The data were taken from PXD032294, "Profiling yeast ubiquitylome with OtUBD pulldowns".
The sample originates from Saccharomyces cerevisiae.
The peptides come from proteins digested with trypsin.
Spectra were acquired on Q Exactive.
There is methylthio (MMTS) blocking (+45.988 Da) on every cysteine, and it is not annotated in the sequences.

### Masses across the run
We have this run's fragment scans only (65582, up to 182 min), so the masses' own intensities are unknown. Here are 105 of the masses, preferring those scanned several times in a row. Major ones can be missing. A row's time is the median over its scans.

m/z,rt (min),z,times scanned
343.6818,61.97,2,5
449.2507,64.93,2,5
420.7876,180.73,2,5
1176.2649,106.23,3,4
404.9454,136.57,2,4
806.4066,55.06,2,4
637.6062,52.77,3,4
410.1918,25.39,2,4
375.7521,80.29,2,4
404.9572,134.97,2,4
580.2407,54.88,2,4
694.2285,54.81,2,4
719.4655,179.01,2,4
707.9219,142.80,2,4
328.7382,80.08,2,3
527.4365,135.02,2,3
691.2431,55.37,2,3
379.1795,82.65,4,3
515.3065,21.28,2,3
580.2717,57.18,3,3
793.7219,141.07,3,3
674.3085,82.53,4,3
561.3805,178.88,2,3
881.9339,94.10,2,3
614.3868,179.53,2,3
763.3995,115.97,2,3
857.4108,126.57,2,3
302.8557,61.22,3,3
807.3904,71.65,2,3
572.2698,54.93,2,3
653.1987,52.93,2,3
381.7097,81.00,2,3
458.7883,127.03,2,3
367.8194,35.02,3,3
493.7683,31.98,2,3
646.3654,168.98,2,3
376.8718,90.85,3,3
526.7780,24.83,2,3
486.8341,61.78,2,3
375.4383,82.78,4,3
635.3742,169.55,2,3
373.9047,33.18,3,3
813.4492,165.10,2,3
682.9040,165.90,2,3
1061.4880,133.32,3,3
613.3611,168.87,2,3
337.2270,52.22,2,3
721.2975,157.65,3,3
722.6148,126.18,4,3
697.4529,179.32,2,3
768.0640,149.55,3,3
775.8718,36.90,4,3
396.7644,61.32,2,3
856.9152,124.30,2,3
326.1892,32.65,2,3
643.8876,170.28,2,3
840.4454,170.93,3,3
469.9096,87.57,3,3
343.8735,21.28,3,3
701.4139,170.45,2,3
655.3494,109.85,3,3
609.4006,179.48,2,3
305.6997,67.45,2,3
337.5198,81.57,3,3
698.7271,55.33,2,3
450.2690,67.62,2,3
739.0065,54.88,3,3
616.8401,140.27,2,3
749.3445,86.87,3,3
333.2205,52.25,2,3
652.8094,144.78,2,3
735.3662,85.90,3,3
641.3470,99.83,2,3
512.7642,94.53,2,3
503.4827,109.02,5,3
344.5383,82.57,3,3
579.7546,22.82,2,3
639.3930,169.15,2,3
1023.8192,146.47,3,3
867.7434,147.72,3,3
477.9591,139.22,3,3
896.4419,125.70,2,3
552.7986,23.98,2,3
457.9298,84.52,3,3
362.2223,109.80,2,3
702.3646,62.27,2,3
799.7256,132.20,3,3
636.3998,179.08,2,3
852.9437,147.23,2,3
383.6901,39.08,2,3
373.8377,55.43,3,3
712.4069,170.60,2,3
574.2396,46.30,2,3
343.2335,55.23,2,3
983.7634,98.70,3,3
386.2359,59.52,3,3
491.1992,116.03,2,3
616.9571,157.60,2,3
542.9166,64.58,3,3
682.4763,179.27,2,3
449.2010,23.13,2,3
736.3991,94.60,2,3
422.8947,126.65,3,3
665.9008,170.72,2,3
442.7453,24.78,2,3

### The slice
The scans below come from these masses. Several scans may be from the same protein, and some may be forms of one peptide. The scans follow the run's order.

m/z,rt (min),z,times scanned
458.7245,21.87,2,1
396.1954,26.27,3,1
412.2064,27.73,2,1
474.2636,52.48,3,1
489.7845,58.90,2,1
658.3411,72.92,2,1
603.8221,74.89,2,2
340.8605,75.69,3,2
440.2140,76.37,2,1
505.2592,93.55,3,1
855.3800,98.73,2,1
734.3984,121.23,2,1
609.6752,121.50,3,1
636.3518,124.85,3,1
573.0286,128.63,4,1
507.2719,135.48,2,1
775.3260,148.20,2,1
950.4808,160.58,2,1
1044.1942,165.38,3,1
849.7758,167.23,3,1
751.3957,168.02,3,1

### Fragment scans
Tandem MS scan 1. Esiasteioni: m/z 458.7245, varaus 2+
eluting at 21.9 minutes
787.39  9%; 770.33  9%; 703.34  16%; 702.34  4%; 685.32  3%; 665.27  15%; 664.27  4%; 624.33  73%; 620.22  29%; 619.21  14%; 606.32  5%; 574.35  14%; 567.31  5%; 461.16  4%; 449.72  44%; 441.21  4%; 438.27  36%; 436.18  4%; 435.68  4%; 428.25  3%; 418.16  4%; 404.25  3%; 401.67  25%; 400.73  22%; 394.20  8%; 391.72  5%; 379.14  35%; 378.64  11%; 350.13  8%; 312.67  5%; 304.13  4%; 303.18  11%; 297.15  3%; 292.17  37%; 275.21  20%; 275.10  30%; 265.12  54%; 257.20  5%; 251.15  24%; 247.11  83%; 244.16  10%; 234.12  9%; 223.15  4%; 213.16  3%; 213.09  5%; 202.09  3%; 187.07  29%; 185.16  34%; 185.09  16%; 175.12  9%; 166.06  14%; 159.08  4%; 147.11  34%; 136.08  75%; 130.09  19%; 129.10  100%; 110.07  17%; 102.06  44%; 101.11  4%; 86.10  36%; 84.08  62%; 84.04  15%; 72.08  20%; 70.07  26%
Match: EYGEYKK
How sure: 0.99
From: Ubiquitin-activating enzyme E1 1 (UBA1, P22515)
Annotation: y1-18 129.10; immonium Y 136.08; y5 624.33; immonium K-17 84.08; a2 265.12; a1 102.06; precursor-18^2+ 449.72; y3 438.27; y1 147.11; b2-18 275.10; y2 275.21; y1-17 130.09; immonium E-18 84.04; y6 787.39; b6 770.33; b3 350.13; y6^2+ 394.20; y5^2+ 312.67; y5-18 606.32; y2-18 257.20; y4 567.31; b4-18 461.16; immonium K 101.11

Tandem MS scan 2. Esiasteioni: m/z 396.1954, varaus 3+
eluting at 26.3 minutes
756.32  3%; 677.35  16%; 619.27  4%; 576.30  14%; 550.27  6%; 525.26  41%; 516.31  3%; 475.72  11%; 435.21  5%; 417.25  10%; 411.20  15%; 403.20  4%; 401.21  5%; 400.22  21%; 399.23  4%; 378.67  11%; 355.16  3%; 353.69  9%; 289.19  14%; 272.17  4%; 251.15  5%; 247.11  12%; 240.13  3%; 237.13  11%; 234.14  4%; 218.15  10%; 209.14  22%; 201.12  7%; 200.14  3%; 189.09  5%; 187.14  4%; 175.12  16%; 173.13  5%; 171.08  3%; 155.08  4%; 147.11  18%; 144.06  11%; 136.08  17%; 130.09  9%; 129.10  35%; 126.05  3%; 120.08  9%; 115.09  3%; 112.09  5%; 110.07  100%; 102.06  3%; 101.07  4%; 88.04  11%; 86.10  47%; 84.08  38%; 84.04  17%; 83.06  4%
Match: HVEDRFNNR
How sure: 0.99
From: Probable mannosyltransferase KTR3 (KTR3, P38130)
Annotation: immonium H 110.07; y8^2+ 525.26; a2 209.14; immonium E-18 84.04; y1 175.12; y6^2+ 411.20; b2 237.13; immonium D 88.04; y7^2+ 475.72; y5^2+ 353.69; immonium F 120.08; y4 550.27; immonium R-17 112.09; y3 403.20; immonium E 102.06

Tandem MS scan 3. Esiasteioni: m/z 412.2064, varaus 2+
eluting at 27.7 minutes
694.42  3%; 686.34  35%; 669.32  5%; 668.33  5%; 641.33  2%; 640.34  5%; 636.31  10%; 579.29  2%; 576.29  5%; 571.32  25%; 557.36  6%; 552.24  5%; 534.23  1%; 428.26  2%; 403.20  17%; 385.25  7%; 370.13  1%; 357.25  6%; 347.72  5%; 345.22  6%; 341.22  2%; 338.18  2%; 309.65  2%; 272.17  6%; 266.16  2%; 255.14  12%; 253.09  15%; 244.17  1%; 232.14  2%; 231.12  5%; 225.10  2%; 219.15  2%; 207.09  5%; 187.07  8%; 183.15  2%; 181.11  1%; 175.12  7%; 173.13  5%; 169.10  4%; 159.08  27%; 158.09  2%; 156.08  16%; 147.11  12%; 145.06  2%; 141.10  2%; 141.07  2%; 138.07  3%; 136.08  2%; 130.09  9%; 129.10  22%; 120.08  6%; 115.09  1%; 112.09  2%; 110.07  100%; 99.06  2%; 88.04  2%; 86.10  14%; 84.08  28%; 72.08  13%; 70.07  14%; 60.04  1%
Match: HN(+0.98)GELPR
How sure: 0.99
From: Ubiquitin-activating enzyme E1 1 (UBA1, P22515)
Annotation: immonium H 110.07; y6 686.34; int GE-28 159.08; y5 571.32; precursor-18^2+ 403.20; b2 253.09; immonium L/I 86.10; immonium P 70.07; y2-17 255.14; int GE 187.07; y3 385.25; y1 175.12; y2 272.17; y6-17 669.32; y6-18 668.33; b5 552.24; y1-17 158.09; immonium R-17 112.09; a2 225.10; b5-18 534.23

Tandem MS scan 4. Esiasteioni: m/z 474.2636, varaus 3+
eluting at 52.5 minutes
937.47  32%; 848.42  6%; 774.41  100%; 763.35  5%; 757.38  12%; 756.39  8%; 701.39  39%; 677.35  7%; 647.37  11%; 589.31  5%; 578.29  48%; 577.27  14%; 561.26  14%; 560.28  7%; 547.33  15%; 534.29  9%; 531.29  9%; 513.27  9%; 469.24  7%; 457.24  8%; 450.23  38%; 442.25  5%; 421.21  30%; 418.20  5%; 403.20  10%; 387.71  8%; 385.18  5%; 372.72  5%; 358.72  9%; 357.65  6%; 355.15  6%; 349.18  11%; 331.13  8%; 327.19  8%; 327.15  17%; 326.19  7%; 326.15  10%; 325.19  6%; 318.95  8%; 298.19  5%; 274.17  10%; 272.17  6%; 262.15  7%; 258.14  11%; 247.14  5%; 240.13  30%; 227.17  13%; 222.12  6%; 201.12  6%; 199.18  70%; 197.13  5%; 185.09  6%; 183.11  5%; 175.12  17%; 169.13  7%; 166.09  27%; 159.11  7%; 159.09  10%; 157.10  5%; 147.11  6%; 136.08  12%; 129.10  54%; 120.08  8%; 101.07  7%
Match: LIEKYPVQTSSR
How sure: 0.99
From: FAD-linked sulfhydryl oxidase ERV2 (ERV2, Q12284)
Annotation: y7 774.41; a2 199.18; y5 578.29; y4 450.23; y8 937.47; int EK-18 240.13; int EKY 421.21; y1 175.12; y5-17 561.26; b2 227.17; immonium Y 136.08; y7-17 757.38; b5 647.37; y3 349.18; int EK 258.14; int EKY-18 403.20; int IEKY 534.29; y7^2+ 387.71; y7-18 756.39; y6 677.35; int PV-28 169.13; immonium Q 101.07; y8^2+ 469.24; y5-18 560.28; y2 262.15; int PVQ 325.19; int PV 197.13; b6^2+ 372.72
Likely also present: VM(+15.99)GLINER, charge 2, m/z 474.25; its peaks: y3 418.20; y4 531.29; y6 701.39; y7 848.42

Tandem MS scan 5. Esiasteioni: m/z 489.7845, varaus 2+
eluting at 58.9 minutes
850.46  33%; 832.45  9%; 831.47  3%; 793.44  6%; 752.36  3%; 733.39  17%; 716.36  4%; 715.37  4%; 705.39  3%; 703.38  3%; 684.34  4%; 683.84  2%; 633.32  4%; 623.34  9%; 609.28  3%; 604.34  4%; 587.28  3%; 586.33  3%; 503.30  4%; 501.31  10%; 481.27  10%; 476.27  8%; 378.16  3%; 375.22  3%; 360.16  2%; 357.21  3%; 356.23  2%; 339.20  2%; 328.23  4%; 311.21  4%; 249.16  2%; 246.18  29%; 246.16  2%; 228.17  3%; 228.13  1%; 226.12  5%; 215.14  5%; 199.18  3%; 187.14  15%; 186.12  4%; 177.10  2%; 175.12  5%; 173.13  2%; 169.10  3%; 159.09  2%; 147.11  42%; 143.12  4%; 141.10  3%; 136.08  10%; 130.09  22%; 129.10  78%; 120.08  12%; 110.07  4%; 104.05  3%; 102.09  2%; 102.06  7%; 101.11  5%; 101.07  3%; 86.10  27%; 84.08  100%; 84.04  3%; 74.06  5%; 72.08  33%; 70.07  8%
Match: KGGIFTEVK
How sure: 0.99
From: Ubiquitin-activating enzyme E1 1 (UBA1, P22515)
Annotation: immonium K-17 84.08; y1-18 129.10; y1 147.11; immonium V 72.08; y8 850.46; y2 246.18; immonium L/I 86.10; y1-17 130.09; b7 733.39; immonium F 120.08; precursor-17^2+ 481.27; y5 623.34; b8 832.45; y4 476.27; immonium E 102.06; y7 793.44; a1 101.11; immonium T 74.06; b3-17 226.12; b2 186.12; b6 604.34; b7-17 716.36; a4 328.23; b5 503.30; b7-18 715.37; y3-18 357.21; int FTE 378.16; y2-18 228.17; b2-17 169.10; immonium E-18 84.04; y3 375.22; a7 705.39; b4 356.23; int FTE-18 360.16; b4-17 339.20; int GGI 228.13

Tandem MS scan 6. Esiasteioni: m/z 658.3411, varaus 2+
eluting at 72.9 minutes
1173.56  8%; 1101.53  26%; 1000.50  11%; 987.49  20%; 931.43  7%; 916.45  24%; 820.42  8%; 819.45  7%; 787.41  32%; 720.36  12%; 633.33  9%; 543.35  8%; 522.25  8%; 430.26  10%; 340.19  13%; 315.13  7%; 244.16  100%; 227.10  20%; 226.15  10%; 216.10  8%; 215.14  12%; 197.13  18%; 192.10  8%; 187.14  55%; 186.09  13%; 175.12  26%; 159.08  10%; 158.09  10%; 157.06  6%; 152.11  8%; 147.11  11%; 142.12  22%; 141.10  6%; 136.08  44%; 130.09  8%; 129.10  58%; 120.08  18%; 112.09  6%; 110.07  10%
Match: LTNAEDEISVPK
How sure: 0.99
From: Transcription factor tau 138 kDa subunit (TFC3, P34111)
Annotation: y2 244.16; y1-18 129.10; a2 187.14; y7 787.41; y10 1101.53; y8 916.45; y9 987.49; b2-18 197.13; int NA 186.09; b2 215.14; y1 147.11; int NA-28 158.09; y2-18 226.15; y4 430.26; y5 543.35; y1-17 130.09; int TN 216.10; int NAE 315.13

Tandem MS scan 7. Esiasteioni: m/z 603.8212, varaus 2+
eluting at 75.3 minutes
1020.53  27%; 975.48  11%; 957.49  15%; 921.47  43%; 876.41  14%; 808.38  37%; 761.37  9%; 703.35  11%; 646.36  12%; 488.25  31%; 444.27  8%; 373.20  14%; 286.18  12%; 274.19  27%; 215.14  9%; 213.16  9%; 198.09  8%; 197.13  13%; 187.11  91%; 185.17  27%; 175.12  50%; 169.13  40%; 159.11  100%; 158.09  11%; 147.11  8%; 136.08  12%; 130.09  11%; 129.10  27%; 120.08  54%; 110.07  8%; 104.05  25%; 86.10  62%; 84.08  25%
Match: unidentified

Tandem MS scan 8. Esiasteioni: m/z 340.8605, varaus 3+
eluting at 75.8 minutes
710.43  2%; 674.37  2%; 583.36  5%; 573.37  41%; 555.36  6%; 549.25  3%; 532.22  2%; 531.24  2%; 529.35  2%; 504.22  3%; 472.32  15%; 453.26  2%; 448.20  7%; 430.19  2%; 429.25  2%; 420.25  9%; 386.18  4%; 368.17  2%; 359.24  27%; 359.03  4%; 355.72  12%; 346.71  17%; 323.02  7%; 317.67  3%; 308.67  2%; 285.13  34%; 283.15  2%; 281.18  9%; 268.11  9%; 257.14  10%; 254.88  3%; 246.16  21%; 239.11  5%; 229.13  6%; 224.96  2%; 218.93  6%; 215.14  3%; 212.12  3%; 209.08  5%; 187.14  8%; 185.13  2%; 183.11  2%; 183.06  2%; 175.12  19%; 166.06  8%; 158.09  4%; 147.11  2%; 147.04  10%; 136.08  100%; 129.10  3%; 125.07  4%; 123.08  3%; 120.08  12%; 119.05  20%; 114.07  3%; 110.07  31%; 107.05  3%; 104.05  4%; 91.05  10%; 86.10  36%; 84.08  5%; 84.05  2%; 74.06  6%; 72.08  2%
Match: YFHTLLAR
How sure: 0.99
From: FAD-linked sulfhydryl oxidase ERV2 (ERV2, Q12284)
Annotation: immonium Y 136.08; y5 573.37; immonium L/I 86.10; int FH 285.13; immonium H 110.07; y3 359.24; y2 246.16; y1 175.12; y6-18^2+ 346.71; y4 472.32; y6^2+ 355.72; immonium F 120.08; int FH-28 257.14; y7-18^2+ 420.25; int TL-28 187.14; b3 448.20; y5-18 555.36; y2-17 229.13; immonium T 74.06; int HT 239.11; y1-17 158.09; int FHT 386.18; b4 549.25; int TL 215.14; y7^2+ 429.25; b4-18 531.24; a2 283.15; int LA 185.13; b3-18 430.19; y6 710.43; int FHT-18 368.17

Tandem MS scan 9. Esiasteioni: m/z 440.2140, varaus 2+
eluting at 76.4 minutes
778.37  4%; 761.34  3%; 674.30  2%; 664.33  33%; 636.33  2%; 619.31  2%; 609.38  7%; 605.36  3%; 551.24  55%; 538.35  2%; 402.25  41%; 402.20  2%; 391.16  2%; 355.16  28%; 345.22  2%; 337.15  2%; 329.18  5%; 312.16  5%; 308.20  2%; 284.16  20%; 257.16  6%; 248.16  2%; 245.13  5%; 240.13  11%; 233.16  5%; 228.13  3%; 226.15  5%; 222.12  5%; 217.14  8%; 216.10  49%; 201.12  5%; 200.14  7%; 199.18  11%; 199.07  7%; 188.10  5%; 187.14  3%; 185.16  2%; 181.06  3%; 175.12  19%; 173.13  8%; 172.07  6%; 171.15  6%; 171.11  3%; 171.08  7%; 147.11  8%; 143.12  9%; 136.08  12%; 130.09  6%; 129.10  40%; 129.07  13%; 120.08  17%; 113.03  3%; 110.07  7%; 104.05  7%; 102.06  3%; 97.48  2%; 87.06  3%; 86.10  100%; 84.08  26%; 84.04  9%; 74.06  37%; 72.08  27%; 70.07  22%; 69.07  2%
Match: TNLCGAVR
How sure: 0.99
From: S-(hydroxymethyl)glutathione dehydrogenase (SFA1, P32771)
Annotation: immonium L/I 86.10; y5 551.24; b2 216.10; y4 402.25; a1 74.06; y6 664.33; immonium V 72.08; y1 175.12; int GA 129.07; int AV-28 143.12; b2-17 199.07; int NL-28 200.14; y2-17 257.16; b3-17 312.16; b3 329.18; a2 188.10; y7 778.37; y7-17 761.34; int AV 171.11; immonium N 87.06; int NL 228.13; y3 345.22

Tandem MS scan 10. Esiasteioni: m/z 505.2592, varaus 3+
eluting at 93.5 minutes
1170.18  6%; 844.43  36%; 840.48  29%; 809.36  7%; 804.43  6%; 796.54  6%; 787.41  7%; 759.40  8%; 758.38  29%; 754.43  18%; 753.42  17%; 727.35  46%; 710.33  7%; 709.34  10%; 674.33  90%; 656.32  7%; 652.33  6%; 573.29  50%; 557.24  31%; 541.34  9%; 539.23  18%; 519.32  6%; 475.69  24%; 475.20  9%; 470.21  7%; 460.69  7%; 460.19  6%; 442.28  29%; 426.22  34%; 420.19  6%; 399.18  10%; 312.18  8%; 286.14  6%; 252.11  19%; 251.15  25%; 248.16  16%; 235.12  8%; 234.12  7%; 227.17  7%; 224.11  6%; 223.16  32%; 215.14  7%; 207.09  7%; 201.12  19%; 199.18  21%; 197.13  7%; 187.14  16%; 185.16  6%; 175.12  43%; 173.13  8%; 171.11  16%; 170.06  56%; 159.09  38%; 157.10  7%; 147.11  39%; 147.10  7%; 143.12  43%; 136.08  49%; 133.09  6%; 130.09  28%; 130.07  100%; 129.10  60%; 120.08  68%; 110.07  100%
Match: HNFASLGLTFNHR
How sure: 0.99
From: Phospholipase D1 (SPO14, P36126)
Annotation: immonium H 110.07; y5 674.33; immonium F 120.08; y4 573.29; b7 727.35; int LG-28 143.12; y1 175.12; y7 844.43; y3 426.22; b5 557.24; int SL 201.12; b2 252.11; b5-18 539.23; int LG 171.11; int LT-28 187.14; b3 399.18; b7-18 709.34; int SL-28 173.13; y2 312.18; b7-17 710.33; int LT-18 197.13; y6 787.41; int LT 215.14; b4 470.21; y5-18 656.32; a2 224.11; int NFAS 420.19; b6-18 652.33

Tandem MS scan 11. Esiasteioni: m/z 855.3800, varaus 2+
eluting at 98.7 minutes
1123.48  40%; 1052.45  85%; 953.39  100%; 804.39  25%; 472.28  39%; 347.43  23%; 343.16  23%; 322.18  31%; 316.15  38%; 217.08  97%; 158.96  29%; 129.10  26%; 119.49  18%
Match: SEVAAEAVCAM(+15.99)NPDLK
How sure: 0.90
From: Ubiquitin-activating enzyme E1 1 (UBA1, P22515)
Annotation: y8 953.39; b2 217.08; y9 1052.45; y10 1123.48; y4 472.28; b3 316.15; y1-18 129.10; y7 804.39; int AAEA 343.16

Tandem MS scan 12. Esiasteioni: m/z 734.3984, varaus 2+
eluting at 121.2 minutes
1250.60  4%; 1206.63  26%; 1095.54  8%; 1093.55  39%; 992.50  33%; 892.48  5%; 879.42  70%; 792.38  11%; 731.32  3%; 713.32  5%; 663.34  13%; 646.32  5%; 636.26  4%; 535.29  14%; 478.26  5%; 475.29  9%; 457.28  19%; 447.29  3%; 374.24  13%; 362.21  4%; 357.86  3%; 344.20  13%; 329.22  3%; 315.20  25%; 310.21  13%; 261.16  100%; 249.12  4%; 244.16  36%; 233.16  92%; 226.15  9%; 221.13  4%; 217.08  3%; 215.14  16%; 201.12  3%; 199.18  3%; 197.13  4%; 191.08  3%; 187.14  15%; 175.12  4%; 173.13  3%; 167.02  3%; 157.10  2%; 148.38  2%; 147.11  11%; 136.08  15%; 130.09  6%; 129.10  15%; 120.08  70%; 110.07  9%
Match: not identified

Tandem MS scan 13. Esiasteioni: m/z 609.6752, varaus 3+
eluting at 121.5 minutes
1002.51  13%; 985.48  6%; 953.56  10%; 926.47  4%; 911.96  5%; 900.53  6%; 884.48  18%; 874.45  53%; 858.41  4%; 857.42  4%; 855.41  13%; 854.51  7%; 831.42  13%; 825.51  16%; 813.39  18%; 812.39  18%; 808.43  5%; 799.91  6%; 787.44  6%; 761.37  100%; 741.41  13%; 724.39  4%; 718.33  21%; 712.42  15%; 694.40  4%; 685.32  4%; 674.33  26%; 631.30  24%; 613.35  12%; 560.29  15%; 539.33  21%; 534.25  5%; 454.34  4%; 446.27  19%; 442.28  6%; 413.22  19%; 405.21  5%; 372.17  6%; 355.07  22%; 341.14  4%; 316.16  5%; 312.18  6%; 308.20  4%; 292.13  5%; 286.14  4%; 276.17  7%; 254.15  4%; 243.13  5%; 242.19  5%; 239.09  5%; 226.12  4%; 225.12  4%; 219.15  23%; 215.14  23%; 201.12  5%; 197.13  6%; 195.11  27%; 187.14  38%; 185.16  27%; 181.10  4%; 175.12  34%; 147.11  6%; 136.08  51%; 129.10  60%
Match: VLKLEELQISNFTHR
How sure: 0.99
From: N-terminal acetyltransferase A complex catalytic subunit ARD1 (ARD1, P07347)
Annotation: y6 761.37; y7 874.45; y1 175.12; a2 185.16; y5 674.33; y3 413.22; b7 825.51; y4 560.29; b6 712.42; y8 1002.51; b8 953.56; y8-17 985.48; int LEE 372.17; y2 312.18; y7-17 857.42; b4 454.34

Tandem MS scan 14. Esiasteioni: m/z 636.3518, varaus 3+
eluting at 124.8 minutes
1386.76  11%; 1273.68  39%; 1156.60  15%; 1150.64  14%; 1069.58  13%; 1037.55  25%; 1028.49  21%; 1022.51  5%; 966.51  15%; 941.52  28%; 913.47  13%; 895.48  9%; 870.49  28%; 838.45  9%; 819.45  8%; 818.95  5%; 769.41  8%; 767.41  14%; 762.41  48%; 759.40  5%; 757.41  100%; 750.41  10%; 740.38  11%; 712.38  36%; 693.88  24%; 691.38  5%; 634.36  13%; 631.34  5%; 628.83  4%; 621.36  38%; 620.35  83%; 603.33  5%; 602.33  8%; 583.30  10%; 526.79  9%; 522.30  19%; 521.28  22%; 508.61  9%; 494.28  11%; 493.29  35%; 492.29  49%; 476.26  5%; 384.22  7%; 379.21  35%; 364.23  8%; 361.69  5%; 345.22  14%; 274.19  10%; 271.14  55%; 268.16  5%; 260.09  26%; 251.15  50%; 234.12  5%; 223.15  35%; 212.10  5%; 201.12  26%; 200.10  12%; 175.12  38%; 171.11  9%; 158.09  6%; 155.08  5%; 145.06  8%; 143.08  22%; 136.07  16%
Match: AAQLHLGFQALHQFAVR
How sure: 0.99
From: Ubiquitin-activating enzyme E1 1 (UBA1, P22515)
Annotation: y6 757.41; y5 620.35; b3 271.14; int LH 251.15; y4 492.29; y13^2+ 762.41; y11 1273.68; y1 175.12; y6^2+ 379.21; int LH-28 223.15; a5 493.29; y7 870.49; y8 941.52; b10 1037.55; y12^2+ 693.88; b5 521.28; b2 143.08; b9 966.51; y3 345.22; b11 1150.64; b6 634.36; y9 1069.58; int AQ 200.10; y6-17 740.38; y12 1386.76; y2 274.19; b8 838.45; int LG 171.11; y9-17^2+ 526.79; y14^2+ M+1 819.45; int LHL 364.23; b4 384.22; y1-17 158.09; y5-17 603.33; y14^2+ 818.95; b7 691.38; y11-17^2+ 628.83

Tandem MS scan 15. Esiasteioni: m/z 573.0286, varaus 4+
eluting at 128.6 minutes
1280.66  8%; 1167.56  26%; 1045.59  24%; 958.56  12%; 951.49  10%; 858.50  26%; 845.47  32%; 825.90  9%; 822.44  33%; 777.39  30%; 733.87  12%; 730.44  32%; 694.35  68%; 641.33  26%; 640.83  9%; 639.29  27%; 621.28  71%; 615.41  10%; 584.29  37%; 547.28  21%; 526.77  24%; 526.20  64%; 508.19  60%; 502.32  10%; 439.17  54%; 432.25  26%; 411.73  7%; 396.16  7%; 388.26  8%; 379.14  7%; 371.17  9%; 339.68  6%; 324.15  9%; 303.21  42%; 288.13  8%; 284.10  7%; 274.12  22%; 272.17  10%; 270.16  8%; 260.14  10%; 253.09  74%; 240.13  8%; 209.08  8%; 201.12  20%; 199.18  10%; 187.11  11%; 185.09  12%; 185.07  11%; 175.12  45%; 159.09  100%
Match: DHWSIPSWIDTEKFDEKR
How sure: 0.99
From: Probable mannosyltransferase KTR3 (KTR3, P38130)
Annotation: immonium W 159.09; b2 253.09; b5-18 621.28; y5 694.35; b4 526.20; b4-18 508.19; b3 439.17; y1 175.12; y2 303.21; y9^2+ 584.29; y6 822.44; y12^2+ 777.39; b5 639.29; y9 1167.56; y3 432.25; y8^2+ 526.77; int WS 274.12; y4 547.28; int SI 201.12; int PS 185.09; y11^2+ 733.87; y7 951.49; y13^2+ 825.90; int HW 324.15; y10^2+ 640.83; int PSW 371.17; y6^2+ 411.73

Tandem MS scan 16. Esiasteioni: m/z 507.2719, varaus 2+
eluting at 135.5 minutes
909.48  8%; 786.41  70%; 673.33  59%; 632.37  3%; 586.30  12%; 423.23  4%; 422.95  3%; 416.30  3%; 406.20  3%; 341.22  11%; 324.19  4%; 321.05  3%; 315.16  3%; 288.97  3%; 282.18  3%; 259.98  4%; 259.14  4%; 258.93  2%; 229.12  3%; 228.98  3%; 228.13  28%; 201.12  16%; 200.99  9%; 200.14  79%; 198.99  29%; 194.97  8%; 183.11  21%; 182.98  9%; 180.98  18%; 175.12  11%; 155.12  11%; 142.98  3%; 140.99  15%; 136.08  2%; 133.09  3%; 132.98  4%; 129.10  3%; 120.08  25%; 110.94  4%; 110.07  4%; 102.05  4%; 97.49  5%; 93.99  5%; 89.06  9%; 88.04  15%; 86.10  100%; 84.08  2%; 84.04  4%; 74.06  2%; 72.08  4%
Match: NLLSYFTR
How sure: 0.98
From: Mitochondrial escape protein 2 (YME2, P32843)
Annotation: immonium L/I 86.10; a2 200.14; y6 786.41; y5 673.33; b2 228.13; immonium F 120.08; int LS-18 183.11; int LS 201.12; y4 586.30; b3 341.22; y1 175.12; b3-17 324.19; y3 423.23; y2-17 259.14; y3-17 406.20; immonium Y 136.08; immonium T 74.06

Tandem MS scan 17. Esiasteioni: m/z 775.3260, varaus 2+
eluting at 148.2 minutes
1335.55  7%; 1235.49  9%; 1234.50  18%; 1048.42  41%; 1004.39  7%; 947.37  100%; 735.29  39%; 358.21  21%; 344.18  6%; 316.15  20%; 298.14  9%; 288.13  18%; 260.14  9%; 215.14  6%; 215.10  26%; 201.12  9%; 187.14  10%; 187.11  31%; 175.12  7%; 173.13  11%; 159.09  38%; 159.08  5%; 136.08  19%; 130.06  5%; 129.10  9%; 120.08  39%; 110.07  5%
Match: DVTWTPDYFCTR
How sure: 0.99
From: Probable mannosyltransferase KTR3 (KTR3, P38130)
Annotation: y7 947.37; y8 1048.42; y5 735.29; immonium F 120.08; immonium W 159.09; a2 187.11; b2 215.10; b3 316.15; immonium Y 136.08; int TW 288.13; y9 1234.50; int VT-28 173.13; b3-18 298.14; int VT 201.12; int TW-28 260.14; y1 175.12; y10 1335.55

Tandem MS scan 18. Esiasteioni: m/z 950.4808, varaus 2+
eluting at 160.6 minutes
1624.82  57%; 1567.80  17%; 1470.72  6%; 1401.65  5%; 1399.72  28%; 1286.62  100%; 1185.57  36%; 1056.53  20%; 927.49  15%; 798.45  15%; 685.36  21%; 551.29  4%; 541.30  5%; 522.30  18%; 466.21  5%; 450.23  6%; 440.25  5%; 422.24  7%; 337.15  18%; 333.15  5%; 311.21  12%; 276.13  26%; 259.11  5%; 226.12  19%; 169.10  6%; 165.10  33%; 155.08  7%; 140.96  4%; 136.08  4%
Match: FQGPALTEEEIYSLFR
How sure: 0.99
From: Mitochondrial escape protein 2 (YME2, P32843)
Annotation: y10 1286.62; y14 1624.82; y9 1185.57; y11 1399.72; b2 276.13; y5 685.36; y8 1056.53; int GPA 226.12; y4 522.30; y13 1567.80; y7 927.49; y6 798.45; int GP 155.08; y12 1470.72; int PA 169.10; b3 333.15; b2-17 259.11; immonium Y 136.08

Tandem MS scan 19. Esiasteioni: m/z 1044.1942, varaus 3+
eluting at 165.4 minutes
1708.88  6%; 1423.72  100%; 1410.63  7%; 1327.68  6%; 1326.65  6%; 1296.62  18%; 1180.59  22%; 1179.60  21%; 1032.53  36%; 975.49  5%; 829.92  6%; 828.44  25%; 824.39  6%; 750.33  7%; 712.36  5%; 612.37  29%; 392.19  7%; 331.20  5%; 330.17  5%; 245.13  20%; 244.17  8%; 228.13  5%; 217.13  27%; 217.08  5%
Match: TDIEQYKN(+0.98)GFVNLALPFFGFSEPIASPK
How sure: 0.85
Also possible: none of these 0.15
From: Ubiquitin-activating enzyme E1 1 (UBA1, P22515)
Annotation: y13 1423.72; y10 1032.53; y6 612.37; int PF-28 217.13; y8 828.44; y11 1179.60; int PF 245.13; b11 1296.62; y2 244.17; b6 750.33; b12 1410.63; int PFF 392.19; y24-18^2+ 1327.68; y12 1326.65; b3 330.17; y13^2+ 712.36; y9 975.49; int NL 228.13; b2 217.08; y3 331.20

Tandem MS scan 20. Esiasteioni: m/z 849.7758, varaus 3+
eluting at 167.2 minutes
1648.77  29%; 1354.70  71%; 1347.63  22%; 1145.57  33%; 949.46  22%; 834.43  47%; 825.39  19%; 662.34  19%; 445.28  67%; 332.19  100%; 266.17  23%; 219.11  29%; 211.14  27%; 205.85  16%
Match: AFILIPLMPGFDSPVDTAEASSLR
How sure: 0.90
From: Phospholipase D1 (SPO14, P36126)
Annotation: b3 332.19; b4 445.28; y8 834.43; y11 1145.57; b2 219.11; y16 1648.77; int IP 211.14; y9 949.46; y13 1347.63; y6 662.34

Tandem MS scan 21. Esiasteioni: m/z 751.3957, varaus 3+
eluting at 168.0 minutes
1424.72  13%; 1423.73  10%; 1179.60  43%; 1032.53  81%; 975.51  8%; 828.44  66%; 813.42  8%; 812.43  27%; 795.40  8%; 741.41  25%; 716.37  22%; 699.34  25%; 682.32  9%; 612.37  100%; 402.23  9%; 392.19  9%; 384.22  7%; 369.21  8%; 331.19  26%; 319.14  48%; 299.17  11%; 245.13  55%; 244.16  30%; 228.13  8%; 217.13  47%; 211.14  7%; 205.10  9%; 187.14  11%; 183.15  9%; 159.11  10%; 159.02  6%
Compared with scan 19, this peptide measures about 878.40 Da lighter. The peaks in common include that scan's y2, y3, y6, y8, y9, y10, y11 and y13.
Match: NGFVNLALPFFGFSEPIASPK
How sure: 0.99
From: Ubiquitin-activating enzyme E1 1 (UBA1, P22515)
Annotation: y6 612.37; y10 1032.53; y8 828.44; int PF 245.13; b3 319.14; int PF-28 217.13; y11 1179.60; y2 244.16; b8-17 812.43; y3 331.19; b7-17 699.34; y7 741.41; b7 716.37; b13 1424.72; int NLA 299.17; y13 1423.73; int PFF 392.19; int GF 205.10; y4 402.23; int LP-28 183.15; int PIAS 369.21; y9 975.51; int NL 228.13; y4-18 384.22; int LP 211.14

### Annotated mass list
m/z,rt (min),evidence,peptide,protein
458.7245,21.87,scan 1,EYGEYKK,UBA1
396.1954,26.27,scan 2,HVEDRFNNR,KTR3
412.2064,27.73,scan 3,HN(+0.98)GELPR,UBA1
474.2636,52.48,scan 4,LIEKYPVQTSSR,ERV2
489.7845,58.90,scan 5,KGGIFTEVK,UBA1
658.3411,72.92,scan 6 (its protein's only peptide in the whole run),LTNAEDEISVPK,TFC3 (rests on one peptide)
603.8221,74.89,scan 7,not assigned,-
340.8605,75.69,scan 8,YFHTLLAR,ERV2
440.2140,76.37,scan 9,TNLCGAVR,SFA1
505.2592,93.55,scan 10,HNFASLGLTFNHR,SPO14
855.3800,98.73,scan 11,SEVAAEAVCAM(+15.99)NPDLK,UBA1
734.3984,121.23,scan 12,not assigned,-
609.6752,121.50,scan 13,VLKLEELQISNFTHR,ARD1
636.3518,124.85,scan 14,AAQLHLGFQALHQFAVR,UBA1
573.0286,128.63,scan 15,DHWSIPSWIDTEKFDEKR,KTR3
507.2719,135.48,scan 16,NLLSYFTR,YME2
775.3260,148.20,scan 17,DVTWTPDYFCTR,KTR3
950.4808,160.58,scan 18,FQGPALTEEEIYSLFR,YME2
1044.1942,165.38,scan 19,TDIEQYKN(+0.98)GFVNLALPFFGFSEPIASPK,UBA1
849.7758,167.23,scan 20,AFILIPLMPGFDSPVDTAEASSLR,SPO14
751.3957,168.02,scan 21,NGFVNLALPFFGFSEPIASPK,UBA1

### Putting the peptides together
- Scans 1, 3, 5, 11, 14, 19 and 21: 7 peptides of Ubiquitin-activating enzyme E1 1 (UBA1, P22515). These scans cover residues 245-259, 289-312, 495-510 and 889-916 of its 1024 residues.
- Scans 2, 15 and 17: 3 peptides of Probable mannosyltransferase KTR3 (KTR3, P38130). These scans cover residues 108-116, 153-170 and 379-390 of its 404 residues.
- Scans 4 and 8: 2 peptides of FAD-linked sulfhydryl oxidase ERV2 (ERV2, Q12284). These scans cover residues 88-95 and 131-142 of its 196 residues.
- Scans 10 and 20: 2 peptides of Phospholipase D1 (SPO14, P36126). These scans cover residues 1016-1039 and 1284-1296 of its 1683 residues.
- Scans 16 and 18: 2 peptides of Mitochondrial escape protein 2 (YME2, P32843). These scans cover residues 170-177 and 204-219 of its 850 residues.